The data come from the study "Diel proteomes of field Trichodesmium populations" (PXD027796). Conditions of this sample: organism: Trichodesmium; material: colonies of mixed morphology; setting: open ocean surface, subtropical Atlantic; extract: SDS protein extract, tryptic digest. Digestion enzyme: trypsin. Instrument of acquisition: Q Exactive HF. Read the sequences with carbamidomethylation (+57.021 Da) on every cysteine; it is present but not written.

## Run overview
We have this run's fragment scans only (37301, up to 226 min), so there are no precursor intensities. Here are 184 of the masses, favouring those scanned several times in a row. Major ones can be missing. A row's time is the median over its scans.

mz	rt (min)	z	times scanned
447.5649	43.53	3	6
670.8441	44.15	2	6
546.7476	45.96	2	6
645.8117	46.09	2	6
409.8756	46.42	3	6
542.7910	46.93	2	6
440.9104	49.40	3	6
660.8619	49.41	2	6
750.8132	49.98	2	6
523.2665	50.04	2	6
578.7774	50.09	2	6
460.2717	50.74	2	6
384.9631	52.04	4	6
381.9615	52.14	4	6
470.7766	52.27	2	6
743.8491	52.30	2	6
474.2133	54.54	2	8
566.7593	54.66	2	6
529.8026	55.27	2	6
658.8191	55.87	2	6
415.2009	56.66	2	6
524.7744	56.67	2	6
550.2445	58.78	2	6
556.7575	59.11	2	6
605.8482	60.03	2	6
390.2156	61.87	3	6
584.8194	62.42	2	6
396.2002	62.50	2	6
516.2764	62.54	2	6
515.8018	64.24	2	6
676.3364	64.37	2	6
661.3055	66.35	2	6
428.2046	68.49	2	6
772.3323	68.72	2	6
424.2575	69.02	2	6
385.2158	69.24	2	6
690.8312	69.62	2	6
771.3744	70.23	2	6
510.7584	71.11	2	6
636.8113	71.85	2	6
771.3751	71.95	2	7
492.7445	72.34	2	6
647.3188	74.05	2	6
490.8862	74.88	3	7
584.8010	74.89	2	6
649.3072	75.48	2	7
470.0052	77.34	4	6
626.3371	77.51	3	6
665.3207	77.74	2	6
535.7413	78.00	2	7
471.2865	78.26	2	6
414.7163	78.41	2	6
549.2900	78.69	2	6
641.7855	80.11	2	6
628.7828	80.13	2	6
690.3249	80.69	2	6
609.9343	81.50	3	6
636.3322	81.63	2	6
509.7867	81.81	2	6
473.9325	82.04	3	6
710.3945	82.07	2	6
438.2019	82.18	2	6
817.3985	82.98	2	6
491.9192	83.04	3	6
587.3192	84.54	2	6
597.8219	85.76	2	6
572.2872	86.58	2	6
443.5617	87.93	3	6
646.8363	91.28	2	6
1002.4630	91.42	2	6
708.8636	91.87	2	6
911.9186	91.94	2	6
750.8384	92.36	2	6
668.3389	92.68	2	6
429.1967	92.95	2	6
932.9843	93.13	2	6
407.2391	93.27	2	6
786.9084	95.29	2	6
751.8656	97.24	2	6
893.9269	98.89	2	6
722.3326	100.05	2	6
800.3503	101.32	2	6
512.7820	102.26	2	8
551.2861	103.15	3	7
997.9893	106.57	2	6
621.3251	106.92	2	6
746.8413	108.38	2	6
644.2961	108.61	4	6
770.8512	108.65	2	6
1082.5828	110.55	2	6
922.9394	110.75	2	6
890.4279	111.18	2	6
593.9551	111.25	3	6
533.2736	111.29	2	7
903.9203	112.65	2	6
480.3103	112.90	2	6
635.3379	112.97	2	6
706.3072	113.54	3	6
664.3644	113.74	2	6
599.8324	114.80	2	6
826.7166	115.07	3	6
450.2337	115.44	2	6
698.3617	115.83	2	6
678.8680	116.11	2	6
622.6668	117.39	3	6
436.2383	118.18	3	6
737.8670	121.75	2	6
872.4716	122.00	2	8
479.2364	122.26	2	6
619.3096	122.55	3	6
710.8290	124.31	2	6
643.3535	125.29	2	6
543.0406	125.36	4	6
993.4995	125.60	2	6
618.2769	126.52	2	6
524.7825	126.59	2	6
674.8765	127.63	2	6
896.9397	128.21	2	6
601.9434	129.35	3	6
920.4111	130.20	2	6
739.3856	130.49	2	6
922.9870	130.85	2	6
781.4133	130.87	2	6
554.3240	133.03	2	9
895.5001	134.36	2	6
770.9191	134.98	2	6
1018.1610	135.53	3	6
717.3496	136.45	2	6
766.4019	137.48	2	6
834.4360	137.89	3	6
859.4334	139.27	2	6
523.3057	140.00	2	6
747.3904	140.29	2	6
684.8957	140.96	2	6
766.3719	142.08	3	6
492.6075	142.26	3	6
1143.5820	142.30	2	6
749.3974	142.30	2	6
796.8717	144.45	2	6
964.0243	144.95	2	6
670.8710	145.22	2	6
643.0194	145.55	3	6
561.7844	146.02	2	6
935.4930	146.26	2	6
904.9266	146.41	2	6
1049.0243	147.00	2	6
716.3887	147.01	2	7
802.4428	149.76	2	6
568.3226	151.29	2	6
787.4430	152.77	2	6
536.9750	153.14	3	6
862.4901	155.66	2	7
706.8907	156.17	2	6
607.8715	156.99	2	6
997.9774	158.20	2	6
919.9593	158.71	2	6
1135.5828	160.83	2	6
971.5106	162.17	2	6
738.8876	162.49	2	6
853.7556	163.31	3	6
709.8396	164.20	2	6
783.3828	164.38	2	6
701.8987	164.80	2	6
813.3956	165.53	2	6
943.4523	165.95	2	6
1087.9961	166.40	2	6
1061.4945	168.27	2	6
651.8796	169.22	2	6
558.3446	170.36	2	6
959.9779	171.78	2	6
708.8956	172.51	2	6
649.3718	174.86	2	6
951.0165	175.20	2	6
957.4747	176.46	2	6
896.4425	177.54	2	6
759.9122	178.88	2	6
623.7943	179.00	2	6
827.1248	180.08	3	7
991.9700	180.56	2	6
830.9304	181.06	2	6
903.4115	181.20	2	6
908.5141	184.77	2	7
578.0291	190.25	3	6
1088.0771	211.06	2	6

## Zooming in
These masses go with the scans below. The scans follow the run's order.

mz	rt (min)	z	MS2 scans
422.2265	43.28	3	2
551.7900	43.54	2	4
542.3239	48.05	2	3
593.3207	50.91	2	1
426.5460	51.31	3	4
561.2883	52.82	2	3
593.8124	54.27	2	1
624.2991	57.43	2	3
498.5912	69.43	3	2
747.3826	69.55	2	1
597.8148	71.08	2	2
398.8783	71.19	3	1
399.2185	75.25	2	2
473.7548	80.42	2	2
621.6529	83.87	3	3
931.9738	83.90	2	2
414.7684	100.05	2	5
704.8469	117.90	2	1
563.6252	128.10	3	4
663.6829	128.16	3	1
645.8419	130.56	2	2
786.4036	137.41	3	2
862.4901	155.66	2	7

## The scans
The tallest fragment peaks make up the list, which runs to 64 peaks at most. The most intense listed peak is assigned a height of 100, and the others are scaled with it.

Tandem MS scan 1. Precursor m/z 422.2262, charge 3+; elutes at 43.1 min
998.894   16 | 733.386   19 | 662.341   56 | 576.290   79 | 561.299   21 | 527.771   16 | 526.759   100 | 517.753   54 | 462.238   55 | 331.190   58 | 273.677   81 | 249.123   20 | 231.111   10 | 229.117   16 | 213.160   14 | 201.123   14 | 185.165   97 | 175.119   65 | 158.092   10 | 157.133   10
Best candidate: IVEFDDKSRR
Chance of being right: 85%
Runners-up: none
What each peak is: 158.092 [y1-NH3], 175.119 [y1], 185.165 [a2], 201.123 [int(VE-CO)], 213.160 [b2], 229.117 [int(VE)], 273.677 [y4 2+], 331.190 [y5 2+], 462.238 [y7 2+], 517.753 [y8-H2O 2+], 526.759 [y8 2+], 576.290 [y9 2+]

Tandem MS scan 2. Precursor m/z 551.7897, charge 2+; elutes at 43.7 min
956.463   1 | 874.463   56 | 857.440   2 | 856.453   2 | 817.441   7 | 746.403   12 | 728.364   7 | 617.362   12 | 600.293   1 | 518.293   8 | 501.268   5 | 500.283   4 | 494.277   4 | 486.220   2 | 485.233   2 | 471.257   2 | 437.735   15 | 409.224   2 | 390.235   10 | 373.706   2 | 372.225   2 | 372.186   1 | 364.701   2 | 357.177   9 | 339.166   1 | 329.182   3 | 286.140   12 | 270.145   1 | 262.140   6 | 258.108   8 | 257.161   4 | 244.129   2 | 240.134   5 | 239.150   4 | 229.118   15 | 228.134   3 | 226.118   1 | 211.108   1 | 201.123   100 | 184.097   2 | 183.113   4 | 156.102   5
Best candidate: DIGAEVQKS(fo)K
Chance of being right: 90%
Runners-up: none
What each peak is: 201.123 [a2], 211.108 [b2-H2O], 228.134 [int(VQ)], 229.118 [b2], 244.129 [y2-H2O], 257.161 [int(QK)], 258.108 [int(GAE)], 262.140 [y2], 286.140 [b3], 329.182 [a4], 339.166 [b4-H2O], 357.177 [b4], 364.701 [y6-H2O 2+], 372.186 [int(QKS(fo))], 372.225 [y3-H2O], 373.706 [y6 2+], 390.235 [y3], 409.224 [y7 2+], 437.735 [y8 2+], 471.257 [int(VQKS(fo))], 486.220 [b5], 494.277 [y9 2+], 500.283 [y4-H2O], 501.268 [y4-NH3], 518.293 [y4], 617.362 [y5], 746.403 [y6], 817.441 [y7], 856.453 [y8-H2O], 857.440 [y8-NH3], 874.463 [y8], 956.463 [b9]

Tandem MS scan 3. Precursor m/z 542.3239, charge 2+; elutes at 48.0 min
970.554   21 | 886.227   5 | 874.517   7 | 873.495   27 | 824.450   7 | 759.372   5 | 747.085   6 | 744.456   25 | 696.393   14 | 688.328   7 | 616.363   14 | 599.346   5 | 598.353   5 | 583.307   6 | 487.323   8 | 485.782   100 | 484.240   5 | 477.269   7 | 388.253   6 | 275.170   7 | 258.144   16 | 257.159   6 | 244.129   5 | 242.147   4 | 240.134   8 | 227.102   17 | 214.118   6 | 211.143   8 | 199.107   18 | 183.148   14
Best candidate: LPEKEVLQK
Chance of being right: 99%
Runners-up: none
What each peak is: 183.148 [a2], 199.107 [int(PE-CO)], 211.143 [b2], 227.102 [int(PE)], 242.147 [int(LQ)], 257.159 [y2-H2O], 258.144 [y2-NH3], 275.170 [y2], 388.253 [y3], 477.269 [y8-NH3 2+], 484.240 [int(PEKE)], 485.782 [y8 2+], 487.323 [y4], 583.307 [int(PEKEV)], 598.353 [y5-H2O], 616.363 [y5], 696.393 [b6], 744.456 [y6], 873.495 [y7], 970.554 [y8]

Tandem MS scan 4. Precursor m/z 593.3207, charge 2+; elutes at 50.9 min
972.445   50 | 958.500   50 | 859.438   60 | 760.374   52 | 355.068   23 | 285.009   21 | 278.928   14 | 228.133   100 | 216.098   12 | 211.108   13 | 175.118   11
Best candidate: VQVVNVNNGSR
Chance of being right: 90%
Runners-up: none
What each peak is: 175.118 [y1], 211.108 [b2-NH3], 228.133 [b2], 760.374 [y7], 859.438 [y8], 958.500 [y9]

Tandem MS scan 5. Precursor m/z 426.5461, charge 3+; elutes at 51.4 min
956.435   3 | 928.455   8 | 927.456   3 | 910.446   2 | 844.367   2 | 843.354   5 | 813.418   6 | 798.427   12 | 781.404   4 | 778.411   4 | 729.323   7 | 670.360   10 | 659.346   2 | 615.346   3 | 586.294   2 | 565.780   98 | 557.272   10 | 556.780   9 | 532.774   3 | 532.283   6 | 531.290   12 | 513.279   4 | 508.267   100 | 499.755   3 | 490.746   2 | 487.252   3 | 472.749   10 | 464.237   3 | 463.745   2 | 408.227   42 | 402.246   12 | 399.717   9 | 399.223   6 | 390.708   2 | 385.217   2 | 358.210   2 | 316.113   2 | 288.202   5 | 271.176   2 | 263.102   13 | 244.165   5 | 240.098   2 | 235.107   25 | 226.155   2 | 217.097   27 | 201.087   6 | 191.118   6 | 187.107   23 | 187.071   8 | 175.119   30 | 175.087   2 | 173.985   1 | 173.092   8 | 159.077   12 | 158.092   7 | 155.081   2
Best candidate: FDAEQRENLR
Chance of being right: 99%
Runners-up: none
What each peak is: 158.092 [y1-NH3], 159.077 [int(DA-CO)], 173.092 [int(AE-CO)], 175.119 [y1], 187.071 [int(DA)], 201.087 [int(AE)], 235.107 [a2], 263.102 [b2], 271.176 [y2-NH3], 288.202 [y2], 316.113 [int(DAE)], 385.217 [y3-NH3], 399.223 [y6-H2O 2+], 399.717 [y6-NH3 2+], 402.246 [y3], 408.227 [y6 2+], 463.745 [y7-H2O 2+], 464.237 [y7-NH3 2+], 472.749 [y7 2+], 499.755 [y8-NH3 2+], 508.267 [y8 2+], 513.279 [y4-H2O], 531.290 [y4], 556.780 [y9-H2O 2+], 557.272 [y9-NH3 2+], 565.780 [y9 2+], 670.360 [y5-NH3], 798.427 [y6-NH3], 927.456 [y7-NH3]

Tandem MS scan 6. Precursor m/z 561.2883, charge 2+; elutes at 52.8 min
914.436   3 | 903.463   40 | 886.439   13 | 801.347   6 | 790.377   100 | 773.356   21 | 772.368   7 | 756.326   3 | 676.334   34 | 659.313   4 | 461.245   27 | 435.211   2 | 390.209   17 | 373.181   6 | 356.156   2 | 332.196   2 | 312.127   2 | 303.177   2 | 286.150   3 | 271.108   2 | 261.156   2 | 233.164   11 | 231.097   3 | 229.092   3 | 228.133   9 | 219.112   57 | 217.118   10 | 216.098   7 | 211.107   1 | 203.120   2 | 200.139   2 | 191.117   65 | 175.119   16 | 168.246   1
Best candidate: AFINNTASQR
Chance of being right: 99%
Runners-up: none
What each peak is: 175.119 [y1], 191.117 [a2], 200.139 [int(IN-CO)], 216.098 [int(NT)], 219.112 [b2], 228.133 [int(IN)], 229.092 [int(NN)], 286.150 [y2-NH3], 303.177 [y2], 332.196 [b3], 373.181 [y3-NH3], 390.209 [y3], 461.245 [y4], 659.313 [y6-NH3], 676.334 [y6], 772.368 [y7-H2O], 773.356 [y7-NH3], 790.377 [y7], 886.439 [y8-NH3], 903.463 [y8]

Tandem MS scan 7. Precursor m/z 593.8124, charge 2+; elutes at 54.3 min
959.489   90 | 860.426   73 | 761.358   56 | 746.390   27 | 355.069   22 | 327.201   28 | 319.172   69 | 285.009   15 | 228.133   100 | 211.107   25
Compared with scan 4, this peptide measures about 0.98 Da heavier. Shared peaks include scan 4's b2. Moved by the same mass: scan 4's y7 to 761.358, y8 to 860.426, y9 to 959.489.
Best candidate: VQVVNVNN(deam)GSR
Chance of being right: 85%
Runners-up: none
What each peak is: 211.107 [b2-NH3], 228.133 [b2], 319.172 [y3], 327.201 [b3], 761.358 [y7], 860.426 [y8], 959.489 [y9]

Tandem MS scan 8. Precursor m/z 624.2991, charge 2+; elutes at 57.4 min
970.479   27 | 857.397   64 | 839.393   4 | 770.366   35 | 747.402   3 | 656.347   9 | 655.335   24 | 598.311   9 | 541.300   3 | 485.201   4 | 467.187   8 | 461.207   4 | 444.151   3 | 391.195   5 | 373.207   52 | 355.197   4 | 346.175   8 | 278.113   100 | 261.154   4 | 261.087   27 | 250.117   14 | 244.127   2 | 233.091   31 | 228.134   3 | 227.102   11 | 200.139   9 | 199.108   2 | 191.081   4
Best candidate: YNISN(deam)GGPAPEK
Chance of being right: 99%
Runners-up: none
What each peak is: 199.108 [int(PE-CO)], 200.139 [int(NI-CO)], 227.102 [int(PE)], 228.134 [int(NI)], 250.117 [a2], 261.087 [b2-NH3], 278.113 [b2], 355.197 [y3-H2O], 373.207 [y3], 391.195 [b3], 541.300 [y5], 655.335 [y7], 770.366 [y8], 839.393 [y9-H2O], 857.397 [y9], 970.479 [y10]

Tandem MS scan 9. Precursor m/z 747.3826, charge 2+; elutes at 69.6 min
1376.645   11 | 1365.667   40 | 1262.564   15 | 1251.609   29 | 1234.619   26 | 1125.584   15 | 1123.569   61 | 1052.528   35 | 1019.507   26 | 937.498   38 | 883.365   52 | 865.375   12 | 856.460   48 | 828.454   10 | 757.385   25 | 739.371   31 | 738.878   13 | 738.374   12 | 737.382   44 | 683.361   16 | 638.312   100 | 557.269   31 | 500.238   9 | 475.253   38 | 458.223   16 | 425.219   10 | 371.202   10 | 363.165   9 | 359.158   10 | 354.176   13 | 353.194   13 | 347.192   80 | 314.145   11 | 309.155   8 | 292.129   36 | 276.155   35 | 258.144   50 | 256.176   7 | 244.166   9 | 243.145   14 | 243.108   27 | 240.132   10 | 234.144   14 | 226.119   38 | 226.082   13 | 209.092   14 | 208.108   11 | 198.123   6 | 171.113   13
Best candidate: KNQADSLVYQAEK
Chance of being right: 99%
Runners-up: none
What each peak is: 226.119 [b2-NH3], 243.108 [int(NQ)], 243.145 [b2], 258.144 [y2-H2O], 276.155 [y2], 292.129 [int(YQ)], 314.145 [b6-NH3 2+], 347.192 [y3], 353.194 [b3-H2O], 354.176 [b3-NH3], 363.165 [int(YQA)], 371.202 [b3], 425.219 [b4-NH3], 458.223 [y4-NH3], 475.253 [y4], 557.269 [b5], 638.312 [y5], 737.382 [y6], 738.374 [precursor-H2O 2+], 738.878 [precursor-NH3 2+], 739.371 [b7-H2O], 757.385 [b7], 828.454 [a8], 856.460 [b8], 937.498 [y8], 1019.507 [b9], 1052.528 [y9], 1123.569 [y10], 1251.609 [y11], 1365.667 [y12]

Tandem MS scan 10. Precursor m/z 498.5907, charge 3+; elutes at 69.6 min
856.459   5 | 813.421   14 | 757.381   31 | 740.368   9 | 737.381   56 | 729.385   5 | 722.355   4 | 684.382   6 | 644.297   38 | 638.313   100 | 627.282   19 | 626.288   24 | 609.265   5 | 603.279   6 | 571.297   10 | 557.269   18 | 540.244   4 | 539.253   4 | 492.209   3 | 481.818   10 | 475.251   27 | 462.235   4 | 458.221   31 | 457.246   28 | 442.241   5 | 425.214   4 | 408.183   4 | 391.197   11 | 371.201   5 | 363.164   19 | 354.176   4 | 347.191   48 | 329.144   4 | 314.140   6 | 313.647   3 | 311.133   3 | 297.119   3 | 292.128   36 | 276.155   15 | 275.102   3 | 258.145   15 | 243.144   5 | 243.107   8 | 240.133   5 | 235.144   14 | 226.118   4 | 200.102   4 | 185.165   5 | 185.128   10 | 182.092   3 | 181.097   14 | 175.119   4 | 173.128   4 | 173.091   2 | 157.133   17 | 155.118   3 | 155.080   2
Same neutral mass as scan 9, in a different charge state and at about the same time. Recurring here: scan 9's b5, b7, b8, y2, y3, y4, y5 and y6.
Best candidate: KNQADSLVYQAEK
Chance of being right: 99%
Runners-up: none
What each peak is: 200.102 [int(QA)], 226.118 [b2-NH3], 243.107 [int(NQ)], 243.144 [b2], 258.145 [y2-H2O], 276.155 [y2], 292.128 [int(YQ)], 311.133 [int(QAE-H2O)], 313.647 [b6-H2O 2+], 314.140 [b6-NH3 2+], 329.144 [int(QAE)], 347.191 [y3], 354.176 [b3-NH3], 363.164 [int(YQA)], 371.201 [b3], 391.197 [int(VYQ)], 425.214 [b4-NH3], 442.241 [b4], 458.221 [y4-NH3], 462.235 [int(VYQA)], 475.251 [y4], 492.209 [int(YQAE)], 539.253 [b5-H2O], 540.244 [b5-NH3], 557.269 [b5], 626.288 [b6-H2O], 638.313 [y5], 644.297 [b6], 729.385 [a7], 737.381 [y6], 757.381 [b7], 856.459 [b8]

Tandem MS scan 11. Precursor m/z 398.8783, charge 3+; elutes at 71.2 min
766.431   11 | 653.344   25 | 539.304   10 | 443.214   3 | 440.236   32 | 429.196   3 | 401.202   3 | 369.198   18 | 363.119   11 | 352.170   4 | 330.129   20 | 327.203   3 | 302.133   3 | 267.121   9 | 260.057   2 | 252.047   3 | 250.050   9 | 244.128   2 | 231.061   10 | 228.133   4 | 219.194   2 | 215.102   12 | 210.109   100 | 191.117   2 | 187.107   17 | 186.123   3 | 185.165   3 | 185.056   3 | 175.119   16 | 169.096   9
Best candidate: VDDVINVAGHR
Chance of being right: 99%
Runners-up: none
What each peak is: 175.119 [y1], 187.107 [a2], 215.102 [b2], 228.133 [int(IN)], 231.061 [int(DD)], 302.133 [a3], 327.203 [int(VIN)], 330.129 [b3], 352.170 [y3-NH3], 369.198 [y3], 401.202 [a4], 429.196 [b4], 440.236 [y4], 443.214 [int(DDVI)], 539.304 [y5], 653.344 [y6], 766.431 [y7]

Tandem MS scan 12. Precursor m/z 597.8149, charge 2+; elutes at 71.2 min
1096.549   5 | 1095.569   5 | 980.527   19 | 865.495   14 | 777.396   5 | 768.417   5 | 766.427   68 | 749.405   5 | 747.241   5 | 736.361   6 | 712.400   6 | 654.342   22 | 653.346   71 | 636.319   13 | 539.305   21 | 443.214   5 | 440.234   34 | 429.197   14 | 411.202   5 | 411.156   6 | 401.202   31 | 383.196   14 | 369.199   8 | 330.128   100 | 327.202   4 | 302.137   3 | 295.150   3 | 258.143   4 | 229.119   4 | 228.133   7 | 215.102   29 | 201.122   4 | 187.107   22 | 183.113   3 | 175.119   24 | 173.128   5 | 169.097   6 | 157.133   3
The same neutral mass as scan 11, at another charge and at about the same time. The peaks in common include scan 11's b3, b4, y1, y3, y4, y5, y6 and y7.
Best candidate: VDDVINVAGHR
Chance of being right: 99%
Runners-up: none
What each peak is: 175.119 [y1], 187.107 [a2], 215.102 [b2], 228.133 [int(IN)], 295.150 [y2-NH3], 302.137 [a3], 327.202 [int(VIN)], 330.128 [b3], 369.199 [y3], 401.202 [a4], 429.197 [b4], 440.234 [y4], 443.214 [int(DDVI)], 539.305 [y5], 636.319 [y6-NH3], 653.346 [y6], 749.405 [y7-NH3], 766.427 [y7], 865.495 [y8], 980.527 [y9]

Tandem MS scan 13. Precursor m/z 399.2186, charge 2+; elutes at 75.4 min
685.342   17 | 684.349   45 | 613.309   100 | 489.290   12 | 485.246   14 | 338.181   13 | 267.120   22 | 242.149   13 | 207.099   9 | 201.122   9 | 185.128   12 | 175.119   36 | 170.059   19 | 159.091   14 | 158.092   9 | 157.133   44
Best candidate: LAGAFYR
Chance of being right: 99%
Runners-up: none
What each peak is: 157.133 [a2], 158.092 [y1-NH3], 175.119 [y1], 185.128 [b2], 242.149 [b3], 338.181 [y2], 485.246 [y3], 613.309 [y5], 684.349 [y6]

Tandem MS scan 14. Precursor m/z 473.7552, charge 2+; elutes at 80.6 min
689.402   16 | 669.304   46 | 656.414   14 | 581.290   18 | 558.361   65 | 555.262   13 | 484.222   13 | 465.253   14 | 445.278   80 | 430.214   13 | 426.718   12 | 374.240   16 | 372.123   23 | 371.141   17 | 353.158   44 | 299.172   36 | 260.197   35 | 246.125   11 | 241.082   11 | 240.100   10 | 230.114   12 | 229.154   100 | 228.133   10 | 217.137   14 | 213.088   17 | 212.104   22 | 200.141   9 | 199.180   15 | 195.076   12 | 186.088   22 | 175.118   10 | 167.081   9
Best candidate: not identified

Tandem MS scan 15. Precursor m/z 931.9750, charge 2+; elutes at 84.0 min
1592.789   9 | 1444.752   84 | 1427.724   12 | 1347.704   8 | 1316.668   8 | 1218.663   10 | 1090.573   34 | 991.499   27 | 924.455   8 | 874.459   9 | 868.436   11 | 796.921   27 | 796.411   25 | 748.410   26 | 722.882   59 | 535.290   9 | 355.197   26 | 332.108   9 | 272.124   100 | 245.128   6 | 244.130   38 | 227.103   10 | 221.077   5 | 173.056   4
Best candidate: DGVFPEKVNEGRPYAGK
Chance of being right: 99%
Runners-up: none
What each peak is: 173.056 [b2], 227.103 [int(PE)], 244.130 [a3], 245.128 [int(FP)], 272.124 [b3], 355.197 [int(PEK)], 535.290 [y5], 722.882 [y13 2+], 748.410 [y7], 796.411 [y14 2+], 874.459 [y16 2+], 991.499 [y9], 1090.573 [y10], 1218.663 [y11], 1347.704 [y12], 1427.724 [y13-NH3], 1444.752 [y13]

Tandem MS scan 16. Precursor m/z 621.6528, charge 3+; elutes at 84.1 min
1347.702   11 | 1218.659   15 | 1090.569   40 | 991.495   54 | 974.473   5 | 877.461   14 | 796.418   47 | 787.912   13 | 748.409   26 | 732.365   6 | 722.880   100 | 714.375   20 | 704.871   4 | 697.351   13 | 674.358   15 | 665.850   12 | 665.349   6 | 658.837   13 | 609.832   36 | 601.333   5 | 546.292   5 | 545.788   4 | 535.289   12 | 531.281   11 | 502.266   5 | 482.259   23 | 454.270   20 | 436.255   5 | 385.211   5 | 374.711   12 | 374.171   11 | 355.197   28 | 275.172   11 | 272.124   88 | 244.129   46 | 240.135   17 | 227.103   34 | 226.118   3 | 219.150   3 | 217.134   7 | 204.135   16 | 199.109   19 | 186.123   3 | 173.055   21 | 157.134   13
The same neutral mass as scan 15, at another charge and at about the same time. Recurring here: that scan's y5, y7, y9, y10, y11, y12, y13 2+ and y14 2+.
Best candidate: DGVFPEKVNEGRPYAGK
Chance of being right: 99%
Runners-up: none
What each peak is: 173.055 [b2], 186.123 [y2-H2O], 199.109 [int(PE-CO)], 204.135 [y2], 227.103 [int(PE)], 244.129 [a3], 272.124 [b3], 275.172 [y3], 355.197 [int(PEK)], 374.171 [int(FPE)], 374.711 [y7 2+], 454.270 [int(PEKV)], 502.266 [int(FPEK)], 531.281 [y14 3+], 535.289 [y5], 545.788 [y10 2+], 546.292 [y10 2+ M+1], 609.832 [y11 2+], 665.349 [y12-H2O 2+], 665.850 [y12-NH3 2+], 674.358 [y12 2+], 697.351 [int(PEKVNE)], 714.375 [y13-NH3 2+], 722.880 [y13 2+], 748.409 [y7], 787.912 [y14-NH3 2+], 796.418 [y14 2+], 877.461 [y8], 974.473 [y9-NH3], 991.495 [y9], 1090.569 [y10], 1218.659 [y11], 1347.702 [y12]

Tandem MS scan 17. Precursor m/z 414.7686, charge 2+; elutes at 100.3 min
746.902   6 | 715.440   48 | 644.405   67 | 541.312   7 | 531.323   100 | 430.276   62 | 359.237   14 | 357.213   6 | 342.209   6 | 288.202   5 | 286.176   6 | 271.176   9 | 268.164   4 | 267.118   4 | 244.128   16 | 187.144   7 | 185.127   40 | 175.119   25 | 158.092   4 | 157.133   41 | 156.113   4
Best candidate: LAITAAIR
Chance of being right: 99%
Runners-up: none
What each peak is: 157.133 [a2], 158.092 [y1-NH3], 175.119 [y1], 185.127 [b2], 244.128 [int(TAA)], 268.164 [int(AIT-H2O)], 271.176 [y2-NH3], 286.176 [int(AIT)], 288.202 [y2], 342.209 [y3-NH3], 357.213 [int(AITA)], 359.237 [y3], 430.276 [y4], 531.323 [y5], 644.405 [y6], 715.440 [y7]

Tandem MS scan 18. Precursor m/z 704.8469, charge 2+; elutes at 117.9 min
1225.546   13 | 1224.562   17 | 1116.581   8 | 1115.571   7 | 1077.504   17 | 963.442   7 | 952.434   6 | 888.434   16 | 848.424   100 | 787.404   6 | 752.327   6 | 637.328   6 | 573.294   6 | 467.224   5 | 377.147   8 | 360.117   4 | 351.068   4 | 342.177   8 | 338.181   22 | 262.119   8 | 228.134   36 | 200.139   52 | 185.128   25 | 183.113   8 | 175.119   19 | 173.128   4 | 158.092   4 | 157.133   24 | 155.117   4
Best candidate: ALFNDPNAVEYR
Chance of being right: 99%
Runners-up: none
What each peak is: 157.133 [a2], 158.092 [y1-NH3], 175.119 [y1], 185.128 [b2], 262.119 [int(FN)], 338.181 [y2], 377.147 [int(FND)], 467.224 [y3], 637.328 [y5], 848.424 [y7], 963.442 [y8], 1077.504 [y9], 1224.562 [y10]

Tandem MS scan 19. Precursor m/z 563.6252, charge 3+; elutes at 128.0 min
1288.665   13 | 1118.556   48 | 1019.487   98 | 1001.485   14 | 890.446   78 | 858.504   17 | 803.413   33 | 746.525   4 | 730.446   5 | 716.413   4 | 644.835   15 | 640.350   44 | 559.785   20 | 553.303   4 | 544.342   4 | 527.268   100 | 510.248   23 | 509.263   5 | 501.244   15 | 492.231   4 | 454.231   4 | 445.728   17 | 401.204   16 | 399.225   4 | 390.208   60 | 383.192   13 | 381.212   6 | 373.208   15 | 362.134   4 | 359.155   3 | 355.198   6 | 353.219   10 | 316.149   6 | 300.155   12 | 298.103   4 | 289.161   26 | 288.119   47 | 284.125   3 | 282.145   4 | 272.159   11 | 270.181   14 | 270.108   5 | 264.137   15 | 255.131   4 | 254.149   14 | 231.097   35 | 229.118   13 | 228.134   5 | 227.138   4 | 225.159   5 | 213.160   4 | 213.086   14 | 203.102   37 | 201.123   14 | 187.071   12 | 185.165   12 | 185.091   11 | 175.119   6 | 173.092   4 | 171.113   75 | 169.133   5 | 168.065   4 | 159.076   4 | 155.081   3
Best candidate: VATEGLVESYIHTGGR
Chance of being right: 99%
Runners-up: none
What each peak is: 155.081 [int(AT-H2O)], 159.076 [int(TG)], 171.113 [b2], 173.092 [int(AT)], 175.119 [y1], 185.165 [int(LV-CO)], 187.071 [int(EG)], 201.123 [int(VE-CO)], 203.102 [int(TE-CO)], 213.086 [int(TE-H2O)], 213.160 [int(LV)], 229.118 [int(VE)], 231.097 [int(TE)], 254.149 [b3-H2O], 255.131 [y5-H2O 2+], 264.137 [y5 2+], 270.108 [int(TEG-H2O)], 270.181 [int(GLV)], 272.159 [b3], 282.145 [int(EGL-H2O)], 288.119 [int(TEG)], 289.161 [y3], 300.155 [int(EGL)], 316.149 [int(VES)], 359.155 [int(ATEG)], 373.208 [a4], 383.192 [b4-H2O], 390.208 [y4], 399.225 [int(EGLV)], 401.204 [b4], 445.728 [y8 2+], 501.244 [y9-H2O 2+], 510.248 [y9 2+], 527.268 [y5], 559.785 [y10 2+], 640.350 [y6], 644.835 [y12 2+], 803.413 [y7], 890.446 [y8], 1001.485 [y9-H2O], 1019.487 [y9], 1118.556 [y10], 1288.665 [y12]

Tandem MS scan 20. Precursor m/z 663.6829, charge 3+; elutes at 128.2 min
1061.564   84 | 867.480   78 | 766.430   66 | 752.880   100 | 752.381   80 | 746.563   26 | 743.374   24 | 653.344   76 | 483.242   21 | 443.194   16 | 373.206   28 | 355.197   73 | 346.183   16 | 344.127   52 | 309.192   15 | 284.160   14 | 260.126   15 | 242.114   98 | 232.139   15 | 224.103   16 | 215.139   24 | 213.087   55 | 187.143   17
Best candidate: ASTIIPDMVGHTIAVHNGR
Chance of being right: 99%
Runners-up: none
What each peak is: 187.143 [int(TI-CO)], 213.087 [int(PD)], 215.139 [int(TI)], 232.139 [y2], 242.114 [b3-H2O], 260.126 [b3], 344.127 [int(PDM)], 346.183 [y3], 355.197 [b4-H2O], 373.206 [b4], 443.194 [int(PDMV)], 483.242 [y4], 653.344 [y6], 743.374 [y14-H2O 2+], 752.381 [y14 2+], 752.880 [y14 2+ M+1], 766.430 [y7], 867.480 [y8], 1061.564 [y10]

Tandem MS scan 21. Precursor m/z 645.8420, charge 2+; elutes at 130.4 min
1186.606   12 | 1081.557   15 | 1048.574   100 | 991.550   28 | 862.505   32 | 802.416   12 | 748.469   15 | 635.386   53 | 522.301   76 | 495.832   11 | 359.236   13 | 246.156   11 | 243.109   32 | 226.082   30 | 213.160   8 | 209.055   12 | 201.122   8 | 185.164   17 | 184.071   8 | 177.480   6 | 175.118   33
Best candidate: NQGENLLYLAR
Chance of being right: 99%
Runners-up: none
What each peak is: 175.118 [y1], 226.082 [b2-NH3], 243.109 [b2], 246.156 [y2], 359.236 [y3], 522.301 [y4], 635.386 [y5], 748.469 [y6], 862.505 [y7], 991.550 [y8], 1048.574 [y9]

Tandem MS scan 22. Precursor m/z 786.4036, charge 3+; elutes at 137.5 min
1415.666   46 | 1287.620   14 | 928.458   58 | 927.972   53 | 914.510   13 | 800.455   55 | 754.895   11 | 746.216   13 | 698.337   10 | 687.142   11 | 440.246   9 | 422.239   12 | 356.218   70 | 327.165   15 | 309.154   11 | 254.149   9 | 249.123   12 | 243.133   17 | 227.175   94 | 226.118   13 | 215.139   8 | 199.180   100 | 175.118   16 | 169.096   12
Best candidate: no peptide assigned

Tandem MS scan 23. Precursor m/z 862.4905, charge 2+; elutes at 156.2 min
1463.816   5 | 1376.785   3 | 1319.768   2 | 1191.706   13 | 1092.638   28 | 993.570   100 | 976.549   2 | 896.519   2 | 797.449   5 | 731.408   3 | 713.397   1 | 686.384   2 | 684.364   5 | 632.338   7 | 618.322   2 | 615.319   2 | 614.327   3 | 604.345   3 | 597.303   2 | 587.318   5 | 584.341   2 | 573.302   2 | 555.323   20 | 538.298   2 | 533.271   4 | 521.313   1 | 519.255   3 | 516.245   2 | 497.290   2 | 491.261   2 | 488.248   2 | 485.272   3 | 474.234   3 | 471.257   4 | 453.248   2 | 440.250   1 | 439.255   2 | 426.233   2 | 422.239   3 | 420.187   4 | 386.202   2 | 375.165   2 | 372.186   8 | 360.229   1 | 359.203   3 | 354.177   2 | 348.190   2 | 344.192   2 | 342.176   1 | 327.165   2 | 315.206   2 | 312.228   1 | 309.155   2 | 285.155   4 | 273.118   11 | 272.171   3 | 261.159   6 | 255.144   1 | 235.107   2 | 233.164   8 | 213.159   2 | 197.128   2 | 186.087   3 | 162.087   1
Best candidate: LFSGQVVPVIEPVSPR
Chance of being right: 99%
Runners-up: none
What each peak is: 186.087 [int(GQ)], 197.128 [int(VP)], 213.159 [int(VI)], 233.164 [a2], 235.107 [int(FS)], 255.144 [y2-NH3], 261.159 [b2], 272.171 [y2], 273.118 [int(SGQ)], 285.155 [int(GQV)], 342.176 [y3-NH3], 348.190 [b3], 359.203 [y3], 372.186 [int(SGQV)], 420.187 [int(FSGQ)], 439.255 [int(PVIE)], 440.250 [y8-NH3 2+], 497.290 [y9 2+], 516.245 [b5-NH3], 533.271 [b5], 538.298 [y5-NH3], 555.323 [y5], 604.345 [a6], 614.327 [b6-H2O], 632.338 [b6], 684.364 [y6], 713.397 [b7-H2O], 731.408 [b7], 797.449 [y7], 896.519 [y8], 976.549 [y9-NH3], 993.570 [y9], 1092.638 [y10], 1191.706 [y11], 1319.768 [y12], 1376.785 [y13], 1463.816 [y14]

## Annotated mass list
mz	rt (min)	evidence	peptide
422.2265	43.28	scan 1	IVEFDDKSRR
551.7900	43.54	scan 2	DIGAEVQKS(fo)K
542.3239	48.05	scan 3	LPEKEVLQK
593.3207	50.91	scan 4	VQVVNVNNGSR
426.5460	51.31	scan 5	FDAEQRENLR
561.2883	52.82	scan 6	AFINNTASQR
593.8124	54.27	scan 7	VQVVNVNN(deam)GSR
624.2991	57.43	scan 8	YNISN(deam)GGPAPEK
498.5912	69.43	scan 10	KNQADSLVYQAEK
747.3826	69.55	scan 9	KNQADSLVYQAEK
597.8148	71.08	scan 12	VDDVINVAGHR
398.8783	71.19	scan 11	VDDVINVAGHR
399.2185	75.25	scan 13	LAGAFYR
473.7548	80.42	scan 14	not assigned
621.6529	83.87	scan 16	DGVFPEKVNEGRPYAGK
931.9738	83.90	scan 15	DGVFPEKVNEGRPYAGK
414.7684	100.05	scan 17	LAITAAIR
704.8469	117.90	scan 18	ALFNDPNAVEYR
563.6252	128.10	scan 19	VATEGLVESYIHTGGR
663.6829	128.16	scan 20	ASTIIPDMVGHTIAVHNGR
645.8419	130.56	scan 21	NQGENLLYLAR
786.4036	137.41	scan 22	not assigned
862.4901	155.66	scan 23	LFSGQVVPVIEPVSPR